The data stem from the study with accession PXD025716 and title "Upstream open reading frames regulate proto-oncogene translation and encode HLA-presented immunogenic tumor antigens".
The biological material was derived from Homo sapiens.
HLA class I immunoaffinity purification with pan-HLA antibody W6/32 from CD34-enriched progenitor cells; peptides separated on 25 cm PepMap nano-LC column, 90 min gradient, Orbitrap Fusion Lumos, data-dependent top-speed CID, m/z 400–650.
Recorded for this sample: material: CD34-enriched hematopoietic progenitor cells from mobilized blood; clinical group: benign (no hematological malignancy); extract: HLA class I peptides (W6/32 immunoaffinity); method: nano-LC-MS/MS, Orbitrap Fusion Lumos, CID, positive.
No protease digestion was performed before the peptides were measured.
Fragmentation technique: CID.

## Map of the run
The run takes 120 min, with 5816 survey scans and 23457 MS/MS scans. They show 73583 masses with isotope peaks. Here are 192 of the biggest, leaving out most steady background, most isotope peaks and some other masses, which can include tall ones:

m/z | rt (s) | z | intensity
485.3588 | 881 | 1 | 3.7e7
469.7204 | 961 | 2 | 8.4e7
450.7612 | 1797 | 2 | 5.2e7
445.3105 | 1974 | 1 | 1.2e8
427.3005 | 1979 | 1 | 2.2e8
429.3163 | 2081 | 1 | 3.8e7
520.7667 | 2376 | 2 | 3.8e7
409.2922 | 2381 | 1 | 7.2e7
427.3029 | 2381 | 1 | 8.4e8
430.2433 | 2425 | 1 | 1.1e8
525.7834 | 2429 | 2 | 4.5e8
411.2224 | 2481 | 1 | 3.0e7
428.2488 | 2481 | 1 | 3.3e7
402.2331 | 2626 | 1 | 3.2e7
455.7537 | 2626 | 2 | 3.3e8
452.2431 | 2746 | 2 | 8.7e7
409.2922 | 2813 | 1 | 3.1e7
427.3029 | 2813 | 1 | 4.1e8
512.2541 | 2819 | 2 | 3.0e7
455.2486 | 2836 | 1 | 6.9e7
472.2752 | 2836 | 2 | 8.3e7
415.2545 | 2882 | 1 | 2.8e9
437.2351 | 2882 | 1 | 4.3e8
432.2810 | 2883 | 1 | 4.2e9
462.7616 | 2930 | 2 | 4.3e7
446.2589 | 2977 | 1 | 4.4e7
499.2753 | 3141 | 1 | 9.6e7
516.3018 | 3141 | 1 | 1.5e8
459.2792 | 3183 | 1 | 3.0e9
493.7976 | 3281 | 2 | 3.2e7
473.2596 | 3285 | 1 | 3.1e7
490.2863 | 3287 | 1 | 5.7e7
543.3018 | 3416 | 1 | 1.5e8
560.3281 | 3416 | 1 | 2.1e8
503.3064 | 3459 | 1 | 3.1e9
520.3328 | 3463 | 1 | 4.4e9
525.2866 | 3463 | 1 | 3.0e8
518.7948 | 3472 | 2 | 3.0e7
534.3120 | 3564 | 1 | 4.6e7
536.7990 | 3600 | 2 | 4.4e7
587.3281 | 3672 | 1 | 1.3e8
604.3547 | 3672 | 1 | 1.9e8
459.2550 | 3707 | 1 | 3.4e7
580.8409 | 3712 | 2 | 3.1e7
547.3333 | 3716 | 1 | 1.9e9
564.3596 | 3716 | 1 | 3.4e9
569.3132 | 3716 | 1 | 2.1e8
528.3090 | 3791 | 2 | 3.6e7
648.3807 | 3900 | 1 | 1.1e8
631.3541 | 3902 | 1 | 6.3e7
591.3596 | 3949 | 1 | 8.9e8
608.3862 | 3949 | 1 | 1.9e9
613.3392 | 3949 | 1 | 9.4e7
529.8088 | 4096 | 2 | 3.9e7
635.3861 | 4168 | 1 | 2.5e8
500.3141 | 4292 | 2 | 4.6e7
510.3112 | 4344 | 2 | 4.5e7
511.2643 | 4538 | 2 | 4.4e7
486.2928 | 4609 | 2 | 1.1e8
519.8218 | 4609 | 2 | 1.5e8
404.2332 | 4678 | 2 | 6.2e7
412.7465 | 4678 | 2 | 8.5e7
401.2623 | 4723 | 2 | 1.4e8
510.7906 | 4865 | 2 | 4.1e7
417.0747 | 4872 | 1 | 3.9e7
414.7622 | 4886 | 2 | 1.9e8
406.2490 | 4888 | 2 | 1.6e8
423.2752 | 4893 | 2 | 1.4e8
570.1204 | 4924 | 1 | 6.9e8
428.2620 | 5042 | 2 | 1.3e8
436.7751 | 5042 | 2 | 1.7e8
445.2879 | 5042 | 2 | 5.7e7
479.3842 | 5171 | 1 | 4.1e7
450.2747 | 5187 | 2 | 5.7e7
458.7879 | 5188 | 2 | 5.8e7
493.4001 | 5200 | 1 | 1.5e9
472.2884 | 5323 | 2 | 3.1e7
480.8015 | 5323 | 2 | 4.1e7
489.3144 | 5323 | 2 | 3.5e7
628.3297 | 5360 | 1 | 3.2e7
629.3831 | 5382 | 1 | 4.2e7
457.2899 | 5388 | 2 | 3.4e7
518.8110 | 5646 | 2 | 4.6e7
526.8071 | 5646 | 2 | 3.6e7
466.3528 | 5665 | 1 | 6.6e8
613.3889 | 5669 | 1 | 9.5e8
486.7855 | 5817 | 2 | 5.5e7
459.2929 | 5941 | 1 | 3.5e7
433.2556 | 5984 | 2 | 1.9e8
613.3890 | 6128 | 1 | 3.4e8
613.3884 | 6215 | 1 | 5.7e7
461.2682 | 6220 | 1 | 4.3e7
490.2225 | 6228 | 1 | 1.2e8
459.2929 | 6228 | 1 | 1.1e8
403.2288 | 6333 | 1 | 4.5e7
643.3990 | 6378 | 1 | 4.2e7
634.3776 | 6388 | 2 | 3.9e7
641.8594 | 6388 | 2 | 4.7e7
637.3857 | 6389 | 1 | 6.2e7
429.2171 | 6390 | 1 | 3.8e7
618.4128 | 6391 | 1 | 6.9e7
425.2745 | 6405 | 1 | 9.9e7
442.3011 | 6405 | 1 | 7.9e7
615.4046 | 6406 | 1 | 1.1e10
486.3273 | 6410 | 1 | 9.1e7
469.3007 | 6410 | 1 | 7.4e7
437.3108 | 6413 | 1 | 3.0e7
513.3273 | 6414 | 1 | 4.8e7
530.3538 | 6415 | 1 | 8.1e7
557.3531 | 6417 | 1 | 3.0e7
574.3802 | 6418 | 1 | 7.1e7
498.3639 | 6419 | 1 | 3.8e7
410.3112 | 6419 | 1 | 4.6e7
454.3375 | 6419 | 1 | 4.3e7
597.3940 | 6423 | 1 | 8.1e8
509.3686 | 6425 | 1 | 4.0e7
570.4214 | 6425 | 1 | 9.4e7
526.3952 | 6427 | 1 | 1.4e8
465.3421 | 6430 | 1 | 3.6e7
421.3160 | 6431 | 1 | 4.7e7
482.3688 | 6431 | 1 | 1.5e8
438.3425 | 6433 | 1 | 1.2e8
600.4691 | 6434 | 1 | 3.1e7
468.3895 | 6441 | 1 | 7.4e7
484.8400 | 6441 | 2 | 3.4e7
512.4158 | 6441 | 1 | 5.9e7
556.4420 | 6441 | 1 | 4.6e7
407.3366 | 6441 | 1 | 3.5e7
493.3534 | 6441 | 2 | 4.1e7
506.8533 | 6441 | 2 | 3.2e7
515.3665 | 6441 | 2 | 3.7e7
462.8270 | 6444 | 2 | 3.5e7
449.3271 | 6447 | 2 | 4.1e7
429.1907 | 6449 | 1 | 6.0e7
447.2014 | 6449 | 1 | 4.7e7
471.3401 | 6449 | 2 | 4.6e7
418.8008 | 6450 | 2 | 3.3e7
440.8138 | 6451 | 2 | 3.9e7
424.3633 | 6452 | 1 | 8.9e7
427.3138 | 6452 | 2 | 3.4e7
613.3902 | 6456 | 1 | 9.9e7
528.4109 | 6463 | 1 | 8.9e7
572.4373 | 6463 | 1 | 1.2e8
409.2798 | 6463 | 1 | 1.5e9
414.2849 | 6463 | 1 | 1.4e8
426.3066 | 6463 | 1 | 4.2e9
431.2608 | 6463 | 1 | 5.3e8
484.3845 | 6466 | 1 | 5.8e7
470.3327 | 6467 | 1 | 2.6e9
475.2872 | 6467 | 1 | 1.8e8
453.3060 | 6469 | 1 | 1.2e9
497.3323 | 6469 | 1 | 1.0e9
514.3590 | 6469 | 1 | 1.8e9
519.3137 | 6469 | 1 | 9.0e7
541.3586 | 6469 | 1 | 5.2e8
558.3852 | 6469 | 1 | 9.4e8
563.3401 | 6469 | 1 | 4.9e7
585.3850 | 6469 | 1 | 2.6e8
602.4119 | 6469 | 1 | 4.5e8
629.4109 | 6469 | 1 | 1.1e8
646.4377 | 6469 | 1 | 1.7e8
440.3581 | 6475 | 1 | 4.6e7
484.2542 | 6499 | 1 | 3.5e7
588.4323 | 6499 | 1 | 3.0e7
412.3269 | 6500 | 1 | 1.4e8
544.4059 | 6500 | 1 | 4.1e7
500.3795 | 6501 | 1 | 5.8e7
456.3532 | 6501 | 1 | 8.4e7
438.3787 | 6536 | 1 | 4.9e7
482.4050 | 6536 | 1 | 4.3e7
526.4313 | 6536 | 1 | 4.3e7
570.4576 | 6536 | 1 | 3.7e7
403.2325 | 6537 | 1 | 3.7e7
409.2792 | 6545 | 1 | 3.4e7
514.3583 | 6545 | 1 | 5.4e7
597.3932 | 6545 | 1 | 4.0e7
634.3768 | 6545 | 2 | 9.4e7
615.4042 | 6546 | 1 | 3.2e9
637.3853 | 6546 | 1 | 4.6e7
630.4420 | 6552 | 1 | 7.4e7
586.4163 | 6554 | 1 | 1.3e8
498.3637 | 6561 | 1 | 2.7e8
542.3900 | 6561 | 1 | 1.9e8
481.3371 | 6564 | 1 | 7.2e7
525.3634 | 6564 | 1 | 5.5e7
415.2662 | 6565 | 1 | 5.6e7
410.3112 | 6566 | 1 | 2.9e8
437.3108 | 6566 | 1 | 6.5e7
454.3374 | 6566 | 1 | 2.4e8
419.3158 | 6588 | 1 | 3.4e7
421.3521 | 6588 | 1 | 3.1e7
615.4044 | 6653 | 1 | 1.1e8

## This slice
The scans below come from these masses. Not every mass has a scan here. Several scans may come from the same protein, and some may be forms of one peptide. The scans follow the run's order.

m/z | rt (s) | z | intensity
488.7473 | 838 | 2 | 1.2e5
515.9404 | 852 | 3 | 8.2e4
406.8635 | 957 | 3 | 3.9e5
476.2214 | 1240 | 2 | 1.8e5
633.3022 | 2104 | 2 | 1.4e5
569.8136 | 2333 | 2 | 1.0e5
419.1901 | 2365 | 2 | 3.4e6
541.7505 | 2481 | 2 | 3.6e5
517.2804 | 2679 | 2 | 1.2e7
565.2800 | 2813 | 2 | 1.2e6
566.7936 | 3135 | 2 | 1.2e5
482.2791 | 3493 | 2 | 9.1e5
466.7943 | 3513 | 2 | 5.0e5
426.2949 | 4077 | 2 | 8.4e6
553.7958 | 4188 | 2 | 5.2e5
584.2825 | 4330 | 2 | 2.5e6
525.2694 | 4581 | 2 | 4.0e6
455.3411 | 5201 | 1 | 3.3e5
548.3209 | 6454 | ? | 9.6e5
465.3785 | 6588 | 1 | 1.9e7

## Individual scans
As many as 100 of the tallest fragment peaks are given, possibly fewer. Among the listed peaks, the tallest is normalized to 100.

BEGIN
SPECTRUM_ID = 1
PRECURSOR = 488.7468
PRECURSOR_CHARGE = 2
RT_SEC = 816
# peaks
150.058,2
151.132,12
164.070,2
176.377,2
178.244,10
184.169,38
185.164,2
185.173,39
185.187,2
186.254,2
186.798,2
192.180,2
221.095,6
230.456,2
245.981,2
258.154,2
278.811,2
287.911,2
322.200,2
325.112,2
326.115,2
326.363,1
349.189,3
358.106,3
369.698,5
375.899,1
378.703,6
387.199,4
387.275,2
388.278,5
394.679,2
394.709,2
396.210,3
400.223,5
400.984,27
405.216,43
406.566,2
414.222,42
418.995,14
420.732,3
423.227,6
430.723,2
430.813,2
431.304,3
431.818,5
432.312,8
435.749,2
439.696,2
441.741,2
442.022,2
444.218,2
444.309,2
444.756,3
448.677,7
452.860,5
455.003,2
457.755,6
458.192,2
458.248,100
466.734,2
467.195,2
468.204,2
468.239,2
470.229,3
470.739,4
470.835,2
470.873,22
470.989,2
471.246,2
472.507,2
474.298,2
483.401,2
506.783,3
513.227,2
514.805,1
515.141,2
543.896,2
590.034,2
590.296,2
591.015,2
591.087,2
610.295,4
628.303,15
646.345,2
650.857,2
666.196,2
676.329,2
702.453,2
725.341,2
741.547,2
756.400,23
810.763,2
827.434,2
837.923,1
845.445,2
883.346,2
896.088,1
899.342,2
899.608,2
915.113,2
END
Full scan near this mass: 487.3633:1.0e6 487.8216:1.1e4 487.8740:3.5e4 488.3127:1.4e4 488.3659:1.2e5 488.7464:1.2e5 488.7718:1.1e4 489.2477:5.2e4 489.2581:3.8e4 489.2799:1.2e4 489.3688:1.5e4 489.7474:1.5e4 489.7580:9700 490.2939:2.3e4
Best hit: ERDGAVKAM (likely, 65%)
From: Heterogeneous nuclear ribonucleoprotein Q (SYNCRIP, O60506), if the peptide is right
Fragment assignments:
ion	m/z
y1	150.058
y2	221.095
a2	258.154
y3	349.189
b7-H2O²⁺	369.698
b7²⁺	378.703
b8-H2O²⁺	405.216
b8²⁺	414.222
b6-H2O	610.295
b6	628.303
b7	756.400
b8	827.434

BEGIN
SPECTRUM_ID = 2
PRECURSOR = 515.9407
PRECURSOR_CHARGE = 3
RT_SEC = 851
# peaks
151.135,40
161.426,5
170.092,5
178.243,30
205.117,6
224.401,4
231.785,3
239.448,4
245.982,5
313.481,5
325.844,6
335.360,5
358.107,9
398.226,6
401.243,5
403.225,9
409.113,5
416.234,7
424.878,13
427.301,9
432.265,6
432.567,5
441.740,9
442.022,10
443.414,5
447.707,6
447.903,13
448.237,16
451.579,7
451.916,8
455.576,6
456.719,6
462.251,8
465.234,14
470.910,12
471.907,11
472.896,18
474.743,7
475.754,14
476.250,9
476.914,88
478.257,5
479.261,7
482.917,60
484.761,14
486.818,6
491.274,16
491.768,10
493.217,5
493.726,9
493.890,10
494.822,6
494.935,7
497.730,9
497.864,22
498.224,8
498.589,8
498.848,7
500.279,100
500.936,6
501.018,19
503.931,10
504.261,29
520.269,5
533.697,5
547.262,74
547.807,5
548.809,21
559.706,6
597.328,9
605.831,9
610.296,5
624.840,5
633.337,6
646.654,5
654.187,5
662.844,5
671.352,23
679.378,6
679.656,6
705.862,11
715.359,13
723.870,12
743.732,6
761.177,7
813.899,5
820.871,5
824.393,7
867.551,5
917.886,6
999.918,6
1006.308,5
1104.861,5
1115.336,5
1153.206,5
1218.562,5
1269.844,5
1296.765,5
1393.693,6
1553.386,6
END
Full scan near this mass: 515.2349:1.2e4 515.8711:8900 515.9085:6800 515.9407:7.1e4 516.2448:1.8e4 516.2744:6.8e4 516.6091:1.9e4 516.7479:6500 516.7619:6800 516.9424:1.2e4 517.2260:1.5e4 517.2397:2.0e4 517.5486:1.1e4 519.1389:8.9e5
Best hit: NRFEKRHKNMSV (confident, 99%)
From: Small ribosomal subunit protein uS17 (RPS11, P62280)
Fragment assignments:
ion	m/z
y2	205.117
b6²⁺	416.234
b7-H2O²⁺	475.754
b7-NH3²⁺	476.250
b7²⁺	484.761
y8-H2O²⁺	491.274
y8-NH3²⁺	491.768
y8²⁺	500.279
b4	547.262
b8²⁺	548.809
b9²⁺	605.831
b10-NH3²⁺	662.844
b10²⁺	671.352
b11-H2O²⁺	705.862
y6	715.359

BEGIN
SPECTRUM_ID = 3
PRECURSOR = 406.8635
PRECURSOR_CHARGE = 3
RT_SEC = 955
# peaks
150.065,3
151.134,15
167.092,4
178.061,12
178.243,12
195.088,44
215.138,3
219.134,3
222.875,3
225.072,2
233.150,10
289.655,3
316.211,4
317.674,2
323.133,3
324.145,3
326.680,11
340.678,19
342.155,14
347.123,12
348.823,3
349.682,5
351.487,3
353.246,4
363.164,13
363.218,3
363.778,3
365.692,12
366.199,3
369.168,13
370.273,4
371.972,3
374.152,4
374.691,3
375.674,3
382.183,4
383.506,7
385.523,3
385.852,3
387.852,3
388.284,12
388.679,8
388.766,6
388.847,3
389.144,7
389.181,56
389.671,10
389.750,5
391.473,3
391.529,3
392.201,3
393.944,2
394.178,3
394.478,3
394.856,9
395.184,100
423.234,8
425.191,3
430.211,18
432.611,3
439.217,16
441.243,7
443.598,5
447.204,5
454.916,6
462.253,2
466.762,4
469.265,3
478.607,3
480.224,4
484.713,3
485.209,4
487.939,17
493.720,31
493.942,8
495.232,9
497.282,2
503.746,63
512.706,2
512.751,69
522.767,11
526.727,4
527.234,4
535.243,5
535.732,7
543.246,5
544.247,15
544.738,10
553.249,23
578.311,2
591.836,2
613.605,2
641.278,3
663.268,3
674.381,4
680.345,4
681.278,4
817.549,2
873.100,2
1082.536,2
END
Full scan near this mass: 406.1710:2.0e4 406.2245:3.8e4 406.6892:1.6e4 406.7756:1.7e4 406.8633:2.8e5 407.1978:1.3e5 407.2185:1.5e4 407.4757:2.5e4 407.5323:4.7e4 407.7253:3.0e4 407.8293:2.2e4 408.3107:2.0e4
Best hit: GHFGGANHAHTL (confident, 99%)
From: EF-hand and coiled-coil domain-containing protein 1 (EFCC1, Q9HA90)
Fragment assignments:
ion	m/z
a2	167.092
b2	195.088
y2-H2O	215.138
y2	233.150
y5²⁺	289.655
b3-H2O	324.145
b3	342.155
b8²⁺	389.671
y4-H2O	423.234
b9²⁺	425.191
y9-H2O²⁺	430.211
y9²⁺	439.217
y4	441.243
b10-H2O²⁺	484.713
b10-NH3²⁺	485.209
b10²⁺	493.720
y10-H2O²⁺	503.746
y10²⁺	512.751
b6	527.234
b11-H2O²⁺	535.243
b11-NH3²⁺	535.732
b11²⁺	544.247
b7	641.278

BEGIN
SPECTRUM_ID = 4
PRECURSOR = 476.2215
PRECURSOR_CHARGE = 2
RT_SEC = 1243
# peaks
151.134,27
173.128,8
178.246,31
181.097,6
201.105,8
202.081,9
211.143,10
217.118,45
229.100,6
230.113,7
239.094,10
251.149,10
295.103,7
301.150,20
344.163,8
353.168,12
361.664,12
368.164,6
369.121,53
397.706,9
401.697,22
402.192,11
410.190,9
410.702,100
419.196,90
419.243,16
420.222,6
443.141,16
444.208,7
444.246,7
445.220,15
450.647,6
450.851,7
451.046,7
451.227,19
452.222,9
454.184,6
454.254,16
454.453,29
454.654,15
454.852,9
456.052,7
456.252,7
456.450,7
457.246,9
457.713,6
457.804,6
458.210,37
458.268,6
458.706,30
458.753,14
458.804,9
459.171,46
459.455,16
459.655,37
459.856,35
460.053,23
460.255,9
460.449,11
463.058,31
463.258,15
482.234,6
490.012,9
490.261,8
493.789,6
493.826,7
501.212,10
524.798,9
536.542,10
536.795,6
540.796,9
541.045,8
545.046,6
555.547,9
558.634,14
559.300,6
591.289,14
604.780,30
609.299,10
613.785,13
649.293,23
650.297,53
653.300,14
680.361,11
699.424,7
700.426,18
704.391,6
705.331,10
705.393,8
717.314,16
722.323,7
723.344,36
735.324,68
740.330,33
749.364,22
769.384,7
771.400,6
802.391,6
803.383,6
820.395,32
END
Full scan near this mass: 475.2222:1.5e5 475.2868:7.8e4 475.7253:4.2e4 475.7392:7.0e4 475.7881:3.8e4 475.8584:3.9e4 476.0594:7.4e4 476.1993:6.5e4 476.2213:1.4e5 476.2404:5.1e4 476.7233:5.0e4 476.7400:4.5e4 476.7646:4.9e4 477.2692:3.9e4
Best hit: MPNGTPHPT (confident, 99%)
From: KH domain-containing RNA-binding protein QKI (QKI, Q96PU8)
Fragment assignments:
ion	m/z
a2	201.105
y2	217.118
b2	229.100
y7-H2O²⁺	353.168
b7²⁺	368.164
y8-H2O²⁺	401.697
y8-NH3²⁺	402.192
y8²⁺	410.702
y4	451.227
b5	501.212
y6-H2O	591.289
y6	609.299
y7-H2O	705.331
b7-H2O	717.314
y7	723.344
b7	735.324
y8-H2O	802.391
y8	820.395

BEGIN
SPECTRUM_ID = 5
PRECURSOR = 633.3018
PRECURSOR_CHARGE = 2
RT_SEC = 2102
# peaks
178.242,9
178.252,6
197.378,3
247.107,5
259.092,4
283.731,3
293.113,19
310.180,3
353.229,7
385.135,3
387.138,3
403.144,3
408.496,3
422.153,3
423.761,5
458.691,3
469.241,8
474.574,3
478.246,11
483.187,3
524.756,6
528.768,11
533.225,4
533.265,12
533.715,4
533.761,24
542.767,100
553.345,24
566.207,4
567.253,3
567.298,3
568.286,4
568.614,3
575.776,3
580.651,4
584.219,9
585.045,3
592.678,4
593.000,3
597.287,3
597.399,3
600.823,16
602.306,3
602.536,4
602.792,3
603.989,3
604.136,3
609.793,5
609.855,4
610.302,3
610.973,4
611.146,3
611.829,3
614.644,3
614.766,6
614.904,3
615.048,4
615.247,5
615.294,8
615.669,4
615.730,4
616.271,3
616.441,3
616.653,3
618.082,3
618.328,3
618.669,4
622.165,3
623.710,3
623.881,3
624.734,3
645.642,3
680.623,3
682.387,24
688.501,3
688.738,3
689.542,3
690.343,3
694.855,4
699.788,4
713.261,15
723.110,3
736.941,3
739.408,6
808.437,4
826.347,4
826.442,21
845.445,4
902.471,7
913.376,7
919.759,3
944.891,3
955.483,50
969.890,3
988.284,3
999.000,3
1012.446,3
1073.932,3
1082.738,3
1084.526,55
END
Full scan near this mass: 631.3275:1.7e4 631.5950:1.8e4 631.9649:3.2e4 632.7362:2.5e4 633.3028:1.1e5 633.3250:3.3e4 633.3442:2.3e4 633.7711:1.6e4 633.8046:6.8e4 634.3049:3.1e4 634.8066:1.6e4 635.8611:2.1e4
Best hit: RPVSIEGSEEY (confident, 99%)
From: Integrator complex subunit 14 (INTS14, Q96SY0)
Fragment assignments:
ion	m/z
EE internal	259.092
y2-H2O	293.113
b3	353.229
EGSE internal	403.144
y3-H2O	422.153
b9-H2O²⁺	469.241
b9²⁺	478.246
b10-H2O²⁺	533.761
b10²⁺	542.767
b5	553.345
y5-H2O	566.207
y5	584.219
b6	682.387
y6	713.261
b7	739.408
b8-H2O	808.437
y7	826.347
b8	826.442
y8	913.376
b9	955.483
y9	1012.446
b10	1084.526

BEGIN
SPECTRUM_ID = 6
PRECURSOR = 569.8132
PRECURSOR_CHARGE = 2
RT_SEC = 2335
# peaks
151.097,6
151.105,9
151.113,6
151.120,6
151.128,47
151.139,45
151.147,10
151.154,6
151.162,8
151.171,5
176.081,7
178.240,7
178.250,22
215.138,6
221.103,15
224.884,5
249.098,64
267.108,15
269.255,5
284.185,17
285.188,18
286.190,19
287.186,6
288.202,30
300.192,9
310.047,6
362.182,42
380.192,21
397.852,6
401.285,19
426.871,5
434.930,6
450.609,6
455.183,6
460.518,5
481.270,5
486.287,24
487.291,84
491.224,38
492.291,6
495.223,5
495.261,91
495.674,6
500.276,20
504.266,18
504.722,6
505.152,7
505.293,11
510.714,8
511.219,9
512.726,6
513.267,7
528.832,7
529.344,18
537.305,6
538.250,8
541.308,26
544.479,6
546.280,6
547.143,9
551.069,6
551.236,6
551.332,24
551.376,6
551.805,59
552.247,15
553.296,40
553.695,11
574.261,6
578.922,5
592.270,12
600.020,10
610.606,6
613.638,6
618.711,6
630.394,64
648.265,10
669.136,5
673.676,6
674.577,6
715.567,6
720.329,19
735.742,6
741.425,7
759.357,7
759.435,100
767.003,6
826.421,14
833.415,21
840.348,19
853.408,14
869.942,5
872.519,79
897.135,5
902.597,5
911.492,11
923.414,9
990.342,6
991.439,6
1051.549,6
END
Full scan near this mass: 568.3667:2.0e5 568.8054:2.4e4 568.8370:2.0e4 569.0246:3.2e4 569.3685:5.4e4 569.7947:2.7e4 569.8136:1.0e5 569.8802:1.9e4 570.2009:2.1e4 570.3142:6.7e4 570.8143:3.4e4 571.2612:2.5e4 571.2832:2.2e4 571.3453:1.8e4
Best hit: EHIETQIRL (confident, 99%)
From: EF-hand and coiled-coil domain-containing protein 1 (EFCC1, Q9HA90)
Fragment assignments:
ion	m/z
b2-H2O	249.098
b2	267.108
y2	288.202
b3-H2O	362.182
b3	380.192
y3	401.285
b4-H2O	491.224
b8-H2O²⁺	495.261
b8²⁺	504.266
y8²⁺	505.293
y4	529.344
b5-H2O	592.270
y5	630.394
b6-H2O	720.329
y6-H2O	741.425
y6	759.435
b7-H2O	833.415
y7	872.519

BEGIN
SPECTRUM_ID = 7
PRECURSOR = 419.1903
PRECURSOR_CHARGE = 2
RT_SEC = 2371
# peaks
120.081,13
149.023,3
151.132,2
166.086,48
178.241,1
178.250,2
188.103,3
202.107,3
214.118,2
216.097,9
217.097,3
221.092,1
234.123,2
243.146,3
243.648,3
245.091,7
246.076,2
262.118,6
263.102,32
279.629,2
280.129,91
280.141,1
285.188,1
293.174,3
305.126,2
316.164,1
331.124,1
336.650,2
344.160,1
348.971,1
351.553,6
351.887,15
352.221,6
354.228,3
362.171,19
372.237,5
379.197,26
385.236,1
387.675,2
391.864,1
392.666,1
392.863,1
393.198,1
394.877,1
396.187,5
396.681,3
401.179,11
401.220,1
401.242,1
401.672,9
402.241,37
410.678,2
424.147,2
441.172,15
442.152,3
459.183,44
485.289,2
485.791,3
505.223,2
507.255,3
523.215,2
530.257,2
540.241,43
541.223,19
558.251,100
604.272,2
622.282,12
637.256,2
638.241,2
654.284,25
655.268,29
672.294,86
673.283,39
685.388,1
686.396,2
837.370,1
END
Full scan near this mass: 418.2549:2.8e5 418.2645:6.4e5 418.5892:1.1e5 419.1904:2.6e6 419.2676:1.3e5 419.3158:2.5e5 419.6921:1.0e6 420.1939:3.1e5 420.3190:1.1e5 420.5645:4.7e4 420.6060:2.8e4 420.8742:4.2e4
Best hit: NTDGAVNF (confident, 99%)
From: Protein S100-A8 (S100A8, P05109)
Fragment assignments:
ion	m/z
imm F	120.081
y1	166.086
a2	188.103
VN internal	214.118
b2	216.097
y2-H2O	262.118
y2-NH3	263.102
y2	280.129
b3	331.124
y3-NH3	362.171
y3	379.197
prec-NH3²⁺	410.678
b5-H2O	441.172
b5-NH3	442.152
b5	459.183
y5	507.255
a6	530.257
b6-H2O	540.241
b6-NH3	541.223
b6	558.251
y6-H2O	604.272
y6	622.282
b7-H2O	654.284
b7-NH3	655.268
b7	672.294
prec	837.370

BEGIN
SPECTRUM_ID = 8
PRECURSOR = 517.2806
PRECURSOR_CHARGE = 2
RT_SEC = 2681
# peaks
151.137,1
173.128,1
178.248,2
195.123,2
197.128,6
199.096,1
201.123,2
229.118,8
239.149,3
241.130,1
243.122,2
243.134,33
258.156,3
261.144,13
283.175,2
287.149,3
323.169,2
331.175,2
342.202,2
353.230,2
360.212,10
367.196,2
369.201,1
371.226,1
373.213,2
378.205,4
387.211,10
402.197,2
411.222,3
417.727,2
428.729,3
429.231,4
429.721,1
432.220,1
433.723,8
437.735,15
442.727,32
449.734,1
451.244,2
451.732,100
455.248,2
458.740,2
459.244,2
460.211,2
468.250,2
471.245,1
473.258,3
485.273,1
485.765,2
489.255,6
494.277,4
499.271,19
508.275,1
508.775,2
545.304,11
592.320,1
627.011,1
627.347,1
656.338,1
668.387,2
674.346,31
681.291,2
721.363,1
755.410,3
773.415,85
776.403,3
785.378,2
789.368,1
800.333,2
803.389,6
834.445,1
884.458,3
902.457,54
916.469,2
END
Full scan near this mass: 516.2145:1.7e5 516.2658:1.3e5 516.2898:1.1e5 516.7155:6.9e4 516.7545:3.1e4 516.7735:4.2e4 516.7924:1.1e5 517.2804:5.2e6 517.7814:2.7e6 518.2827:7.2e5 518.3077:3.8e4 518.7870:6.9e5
Best hit: TRSSLEVEL (confident, 99%)
From: Protein CASP (CUX1, Q13948)
Fragment assignments:
ion	m/z
SL-CO internal	173.128
SL internal	201.123
EV internal	229.118
b2-NH3	241.130
y2-H2O	243.134
b2	258.156
y2	261.144
RSS internal	331.175
y3-H2O	342.202
y3	360.212
b7-H2O²⁺	378.205
b7²⁺	387.211
SLEV internal	429.231
b4	432.220
b8-H2O²⁺	442.727
b8²⁺	451.732
y4-H2O	471.245
y4	489.255
prec-H2O²⁺	508.275
b5	545.304
b6-H2O	656.338
b6	674.346
b7-H2O	755.410
b7	773.415
y7	776.403
b8	902.457

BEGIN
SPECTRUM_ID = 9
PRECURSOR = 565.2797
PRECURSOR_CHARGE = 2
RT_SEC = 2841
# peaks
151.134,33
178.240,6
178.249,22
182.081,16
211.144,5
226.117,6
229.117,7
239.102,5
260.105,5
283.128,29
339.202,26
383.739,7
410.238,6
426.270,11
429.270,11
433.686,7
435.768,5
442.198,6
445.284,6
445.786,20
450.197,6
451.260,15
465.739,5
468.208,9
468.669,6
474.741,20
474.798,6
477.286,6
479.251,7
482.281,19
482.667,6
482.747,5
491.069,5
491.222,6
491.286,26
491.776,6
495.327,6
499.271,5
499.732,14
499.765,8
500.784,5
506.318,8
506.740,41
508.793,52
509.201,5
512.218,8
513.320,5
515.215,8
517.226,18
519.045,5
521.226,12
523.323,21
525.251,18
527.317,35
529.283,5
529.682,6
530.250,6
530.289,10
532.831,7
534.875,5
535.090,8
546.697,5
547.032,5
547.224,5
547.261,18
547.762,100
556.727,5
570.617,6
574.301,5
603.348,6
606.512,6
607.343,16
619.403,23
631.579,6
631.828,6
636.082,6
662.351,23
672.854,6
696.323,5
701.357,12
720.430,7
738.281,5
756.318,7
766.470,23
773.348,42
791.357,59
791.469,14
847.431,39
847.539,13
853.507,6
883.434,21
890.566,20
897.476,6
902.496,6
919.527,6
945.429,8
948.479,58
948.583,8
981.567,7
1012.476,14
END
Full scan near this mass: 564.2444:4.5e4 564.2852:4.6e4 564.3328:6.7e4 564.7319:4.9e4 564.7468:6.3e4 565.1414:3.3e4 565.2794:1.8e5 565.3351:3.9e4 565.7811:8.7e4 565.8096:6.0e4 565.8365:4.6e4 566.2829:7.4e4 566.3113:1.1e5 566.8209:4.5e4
Best hit: LPQPPEGQTY (confident, 99%)
From: Ubiquitin-conjugating enzyme E2 variant 2 (UBE2V2, Q15819)
Fragment assignments:
ion	m/z
y1	182.081
b2	211.144
y2	283.128
b3	339.202
y4-H2O	450.197
y4	468.208
b6	662.351
b7-H2O	701.357
y7-H2O	773.348
y7	791.357
b8	847.431
b9	948.479

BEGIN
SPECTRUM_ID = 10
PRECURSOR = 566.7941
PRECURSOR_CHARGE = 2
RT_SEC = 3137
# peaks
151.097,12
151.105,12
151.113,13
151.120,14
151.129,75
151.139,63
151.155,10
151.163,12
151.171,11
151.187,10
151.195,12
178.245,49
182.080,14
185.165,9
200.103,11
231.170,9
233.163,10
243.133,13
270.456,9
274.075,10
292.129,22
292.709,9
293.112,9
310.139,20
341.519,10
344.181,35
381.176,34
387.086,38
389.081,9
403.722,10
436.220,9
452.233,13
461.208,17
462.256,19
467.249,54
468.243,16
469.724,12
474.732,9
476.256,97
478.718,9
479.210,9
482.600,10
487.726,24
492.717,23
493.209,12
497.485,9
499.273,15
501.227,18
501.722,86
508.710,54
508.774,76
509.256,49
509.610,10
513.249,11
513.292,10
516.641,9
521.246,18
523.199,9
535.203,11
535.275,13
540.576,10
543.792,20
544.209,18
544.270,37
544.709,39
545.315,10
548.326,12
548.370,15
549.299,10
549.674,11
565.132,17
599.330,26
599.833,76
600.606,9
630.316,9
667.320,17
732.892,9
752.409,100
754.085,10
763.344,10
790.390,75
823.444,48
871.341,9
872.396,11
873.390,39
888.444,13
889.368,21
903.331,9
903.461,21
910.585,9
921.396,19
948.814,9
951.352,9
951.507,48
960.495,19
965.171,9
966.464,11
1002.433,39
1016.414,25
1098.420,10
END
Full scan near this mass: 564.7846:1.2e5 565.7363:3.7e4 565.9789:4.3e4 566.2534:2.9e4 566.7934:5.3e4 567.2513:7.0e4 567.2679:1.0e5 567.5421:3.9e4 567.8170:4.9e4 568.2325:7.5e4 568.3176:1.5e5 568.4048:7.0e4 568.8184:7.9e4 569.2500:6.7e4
Best hit: TAFRYLAQY (confident, 98%)
From: Cell division cycle protein 23 homolog (CDC23, Q9UJX2)
Fragment assignments:
ion	m/z
y1	182.080
y2-H2O	292.129
y2-NH3	293.112
y2	310.139
y3	381.176
b8-H2O²⁺	467.249
b4	476.256
b6	752.409
b7	823.444
b8	951.507
y7	960.495

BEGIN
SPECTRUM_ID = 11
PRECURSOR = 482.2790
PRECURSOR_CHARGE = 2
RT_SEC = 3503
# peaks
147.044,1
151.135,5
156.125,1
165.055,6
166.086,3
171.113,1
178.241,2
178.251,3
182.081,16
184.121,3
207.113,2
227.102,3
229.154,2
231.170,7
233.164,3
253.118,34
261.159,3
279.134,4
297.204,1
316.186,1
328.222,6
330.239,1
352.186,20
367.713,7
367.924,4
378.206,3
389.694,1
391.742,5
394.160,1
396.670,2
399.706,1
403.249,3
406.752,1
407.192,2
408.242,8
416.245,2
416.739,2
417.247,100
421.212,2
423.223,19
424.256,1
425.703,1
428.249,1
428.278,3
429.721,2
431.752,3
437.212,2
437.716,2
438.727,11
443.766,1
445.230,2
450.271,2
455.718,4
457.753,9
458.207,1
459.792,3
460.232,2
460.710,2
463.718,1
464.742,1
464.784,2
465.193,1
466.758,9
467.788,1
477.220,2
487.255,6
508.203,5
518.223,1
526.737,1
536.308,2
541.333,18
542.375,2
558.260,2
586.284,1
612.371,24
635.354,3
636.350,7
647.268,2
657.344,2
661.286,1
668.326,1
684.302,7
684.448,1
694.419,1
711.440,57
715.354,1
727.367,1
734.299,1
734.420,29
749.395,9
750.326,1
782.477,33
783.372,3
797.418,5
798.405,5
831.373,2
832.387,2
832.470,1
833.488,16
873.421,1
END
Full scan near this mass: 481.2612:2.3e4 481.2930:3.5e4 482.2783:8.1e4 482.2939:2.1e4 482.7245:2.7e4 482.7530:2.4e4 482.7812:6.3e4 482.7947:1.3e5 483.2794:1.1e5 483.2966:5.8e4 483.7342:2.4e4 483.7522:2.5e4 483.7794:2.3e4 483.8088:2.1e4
Best hit: IVSQIAVAY (confident, 99%)
From: Cell division cycle protein 23 homolog (CDC23, Q9UJX2)
Fragment assignments:
ion	m/z
y1	182.081
y2	253.118
y3	352.186
y4	423.223
b4	428.249
y5	536.308
b5	541.333
b6	612.371
b7-NH3	694.419
b7	711.440
b8	782.477

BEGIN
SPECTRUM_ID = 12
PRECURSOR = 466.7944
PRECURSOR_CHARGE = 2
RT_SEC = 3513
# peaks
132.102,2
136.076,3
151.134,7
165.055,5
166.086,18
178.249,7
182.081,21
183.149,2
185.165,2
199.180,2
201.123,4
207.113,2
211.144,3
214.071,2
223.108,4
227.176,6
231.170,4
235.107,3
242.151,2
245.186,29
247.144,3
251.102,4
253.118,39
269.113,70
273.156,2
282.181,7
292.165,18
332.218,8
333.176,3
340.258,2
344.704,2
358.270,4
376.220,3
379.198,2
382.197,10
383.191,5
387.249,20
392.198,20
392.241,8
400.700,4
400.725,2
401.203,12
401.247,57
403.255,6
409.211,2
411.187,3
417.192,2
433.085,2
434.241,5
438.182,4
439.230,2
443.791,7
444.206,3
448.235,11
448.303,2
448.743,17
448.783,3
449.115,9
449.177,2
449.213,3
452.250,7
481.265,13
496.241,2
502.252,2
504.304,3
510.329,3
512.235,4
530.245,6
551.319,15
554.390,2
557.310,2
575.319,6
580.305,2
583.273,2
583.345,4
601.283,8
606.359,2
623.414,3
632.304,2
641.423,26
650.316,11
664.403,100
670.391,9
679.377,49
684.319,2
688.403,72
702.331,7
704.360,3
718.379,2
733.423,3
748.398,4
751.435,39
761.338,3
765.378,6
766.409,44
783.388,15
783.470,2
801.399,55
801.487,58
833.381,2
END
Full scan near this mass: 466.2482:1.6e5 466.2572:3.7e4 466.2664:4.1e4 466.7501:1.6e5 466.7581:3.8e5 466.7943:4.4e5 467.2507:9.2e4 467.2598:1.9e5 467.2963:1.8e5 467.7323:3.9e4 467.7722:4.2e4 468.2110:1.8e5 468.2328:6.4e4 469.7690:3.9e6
Best hit: YKSPVILL (confident, 99%)
From: Fanconi anemia group I protein (FANCI, Q9NVI1)
Fragment assignments:
ion	m/z
y1	132.102
imm Y	136.076
y2-H2O	227.176
y2	245.186
b2	292.165
y3-H2O	340.258
b6²⁺	344.704
y3	358.270
b3	379.198
b7-H2O²⁺	392.241
b7²⁺	401.247
y5	554.390
b5-H2O	557.310
b5	575.319
y6-H2O	623.414
y6	641.423
b6-H2O	670.391
b6	688.403
b7-H2O	783.470
b7	801.487
Probable co-eluting peptide: IPAPGSGVSF (2+, m/z 466.25): y1 166.086, b2 211.144, y2 253.118, b3 282.181, y4 409.211, y5 496.241, b7 580.305, y7 650.316, b8 679.377, b9 766.409

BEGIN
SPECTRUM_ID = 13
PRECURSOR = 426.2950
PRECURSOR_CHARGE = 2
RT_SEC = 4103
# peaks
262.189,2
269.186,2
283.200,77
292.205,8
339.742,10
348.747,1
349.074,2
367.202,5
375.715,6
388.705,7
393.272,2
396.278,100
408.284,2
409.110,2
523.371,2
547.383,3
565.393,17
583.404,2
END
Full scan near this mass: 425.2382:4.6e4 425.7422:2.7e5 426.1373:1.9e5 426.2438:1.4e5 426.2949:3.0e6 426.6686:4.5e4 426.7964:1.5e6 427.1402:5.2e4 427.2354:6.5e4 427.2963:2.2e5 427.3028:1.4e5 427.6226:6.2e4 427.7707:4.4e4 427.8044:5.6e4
Best hit: no confident match

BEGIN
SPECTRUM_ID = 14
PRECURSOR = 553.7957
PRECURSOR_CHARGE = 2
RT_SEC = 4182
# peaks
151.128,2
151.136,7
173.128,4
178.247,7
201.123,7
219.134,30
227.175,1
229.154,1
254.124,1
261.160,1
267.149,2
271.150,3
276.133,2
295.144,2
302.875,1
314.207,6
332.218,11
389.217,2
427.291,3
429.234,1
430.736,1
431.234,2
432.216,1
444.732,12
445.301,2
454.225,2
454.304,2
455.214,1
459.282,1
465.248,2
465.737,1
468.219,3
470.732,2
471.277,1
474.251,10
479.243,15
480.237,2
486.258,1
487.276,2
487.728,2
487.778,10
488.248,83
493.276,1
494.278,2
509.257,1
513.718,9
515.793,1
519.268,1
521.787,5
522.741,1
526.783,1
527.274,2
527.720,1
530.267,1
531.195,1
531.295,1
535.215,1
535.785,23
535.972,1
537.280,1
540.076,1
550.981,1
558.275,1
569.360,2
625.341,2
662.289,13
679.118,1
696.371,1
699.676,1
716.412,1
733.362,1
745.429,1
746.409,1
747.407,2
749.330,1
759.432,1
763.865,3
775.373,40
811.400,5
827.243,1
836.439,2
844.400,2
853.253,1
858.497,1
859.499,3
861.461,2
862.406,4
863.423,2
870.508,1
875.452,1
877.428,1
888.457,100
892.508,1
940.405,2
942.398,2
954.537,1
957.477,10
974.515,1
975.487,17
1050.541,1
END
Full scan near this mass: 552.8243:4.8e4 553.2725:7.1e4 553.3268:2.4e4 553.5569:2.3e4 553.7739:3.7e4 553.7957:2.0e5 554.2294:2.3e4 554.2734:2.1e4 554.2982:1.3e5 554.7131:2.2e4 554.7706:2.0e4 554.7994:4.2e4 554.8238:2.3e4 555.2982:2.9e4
Best hit: NRFEDILSL (confident, 99%)
From: Fanconi anemia group I protein (FANCI, Q9NVI1)
Fragment assignments:
ion	m/z
y2-H2O	201.123
y2	219.134
IL internal	227.175
b2-NH3	254.124
b2	271.150
y3-H2O	314.207
y3	332.218
y4-H2O	427.291
DILS internal	429.234
b7²⁺	444.732
y4	445.301
b8-H2O²⁺	479.243
b8²⁺	488.248
b5	662.289
b6	775.373
y7	836.439
b7	888.457
b8-H2O	957.477
b8	975.487

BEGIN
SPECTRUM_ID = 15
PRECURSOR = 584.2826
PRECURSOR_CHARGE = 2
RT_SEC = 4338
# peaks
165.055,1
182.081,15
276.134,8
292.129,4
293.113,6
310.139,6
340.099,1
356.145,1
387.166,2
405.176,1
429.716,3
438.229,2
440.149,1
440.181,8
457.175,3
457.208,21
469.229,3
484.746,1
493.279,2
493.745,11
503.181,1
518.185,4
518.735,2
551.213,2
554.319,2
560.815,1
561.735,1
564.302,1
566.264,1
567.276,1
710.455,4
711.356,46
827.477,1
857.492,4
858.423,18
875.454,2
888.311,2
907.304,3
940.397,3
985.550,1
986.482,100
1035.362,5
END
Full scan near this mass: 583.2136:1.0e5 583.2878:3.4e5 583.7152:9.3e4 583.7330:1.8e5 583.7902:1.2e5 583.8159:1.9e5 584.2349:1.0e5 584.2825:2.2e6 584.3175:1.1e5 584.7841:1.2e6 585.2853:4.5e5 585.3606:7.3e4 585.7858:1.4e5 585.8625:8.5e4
Best hit: IPEELEFQY (confident, 99%)
From: Protein zer-1 homolog (ZER1, Q7Z7L7)
Fragment assignments:
ion	m/z
y1	182.081
FQ internal	276.134
y2-H2O	292.129
y2-NH3	293.113
y2	310.139
PEE internal	356.145
EFQ-H2O internal	387.166
EFQ internal	405.176
y3-NH3	440.181
y3	457.208
b4	469.229
b5-H2O	564.302
b6	711.356
b7	858.423
y7-NH3	940.397
b8	986.482
Probable co-eluting peptide: DVIRLIM(ox)QY (2+, m/z 583.82): y3 457.175, b6 710.455, b7 857.492, b8 985.550

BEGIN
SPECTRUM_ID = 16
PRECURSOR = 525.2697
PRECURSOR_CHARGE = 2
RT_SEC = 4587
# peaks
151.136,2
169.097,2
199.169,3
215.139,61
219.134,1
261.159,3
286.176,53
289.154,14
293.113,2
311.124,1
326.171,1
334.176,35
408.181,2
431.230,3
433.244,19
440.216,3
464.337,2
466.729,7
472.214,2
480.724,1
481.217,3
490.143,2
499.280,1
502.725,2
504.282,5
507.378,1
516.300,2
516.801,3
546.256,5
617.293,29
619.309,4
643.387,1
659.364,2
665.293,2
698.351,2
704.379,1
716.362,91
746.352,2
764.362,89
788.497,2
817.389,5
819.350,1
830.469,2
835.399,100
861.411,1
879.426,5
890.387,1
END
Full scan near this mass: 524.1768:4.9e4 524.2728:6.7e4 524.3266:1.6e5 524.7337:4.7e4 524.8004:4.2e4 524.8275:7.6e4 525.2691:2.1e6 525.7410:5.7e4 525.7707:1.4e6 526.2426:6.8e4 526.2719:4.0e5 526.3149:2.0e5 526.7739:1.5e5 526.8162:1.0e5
Best hit: GLYPDAFAPV (confident, 99%)
From: Neutrophil elastase (ELANE, P08246)
Fragment assignments:
ion	m/z
AP internal	169.097
y2	215.139
y3	286.176
b3	334.176
b4	431.230
y4	433.244
y5	504.282
b5	546.256
b6	617.293
y6	619.309
y7-H2O	698.351
y7	716.362
b7-H2O	746.352
b7	764.362
b8-H2O	817.389
b8	835.399
y8-H2O	861.411
y8	879.426

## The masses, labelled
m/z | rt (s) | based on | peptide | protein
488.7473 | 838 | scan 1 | ERDGAVKAM (uncertain) | SYNCRIP, if the peptide is right
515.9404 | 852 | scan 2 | NRFEKRHKNMSV | RPS11
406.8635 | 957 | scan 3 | GHFGGANHAHTL | EFCC1
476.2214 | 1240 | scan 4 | MPNGTPHPT | QKI
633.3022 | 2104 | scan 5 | RPVSIEGSEEY | INTS14
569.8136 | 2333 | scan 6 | EHIETQIRL | EFCC1
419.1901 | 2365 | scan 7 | NTDGAVNF | S100A8
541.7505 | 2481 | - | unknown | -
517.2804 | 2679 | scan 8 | TRSSLEVEL | CUX1
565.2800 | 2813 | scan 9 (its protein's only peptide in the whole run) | LPQPPEGQTY | UBE2V2 (rests on one peptide)
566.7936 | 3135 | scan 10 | TAFRYLAQY | CDC23
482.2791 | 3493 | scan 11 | IVSQIAVAY | CDC23
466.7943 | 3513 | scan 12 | YKSPVILL | FANCI
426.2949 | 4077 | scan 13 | unknown | -
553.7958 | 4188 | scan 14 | NRFEDILSL | FANCI
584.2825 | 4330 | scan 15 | IPEELEFQY | ZER1
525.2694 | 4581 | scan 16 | GLYPDAFAPV | ELANE
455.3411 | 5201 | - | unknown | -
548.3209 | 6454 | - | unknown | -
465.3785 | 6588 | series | probably a PEG-type polymer or detergent, in a series with steps of C2H4O | -

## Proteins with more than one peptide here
- Scans 3 and 6: 2 peptides of EF-hand and coiled-coil domain-containing protein 1 (EFCC1, Q9HA90). These scans cover residues 168-176 and 442-453 of its 598 residues.
- Scans 10 and 11: 2 peptides of Cell division cycle protein 23 homolog (CDC23, Q9UJX2). These scans cover residues 265-273 and 511-519 of its 597 residues.
- Scans 12 and 14: 2 peptides of Fanconi anemia group I protein (FANCI, Q9NVI1). These scans cover residues 766-774 and 1039-1046 of its 1328 residues.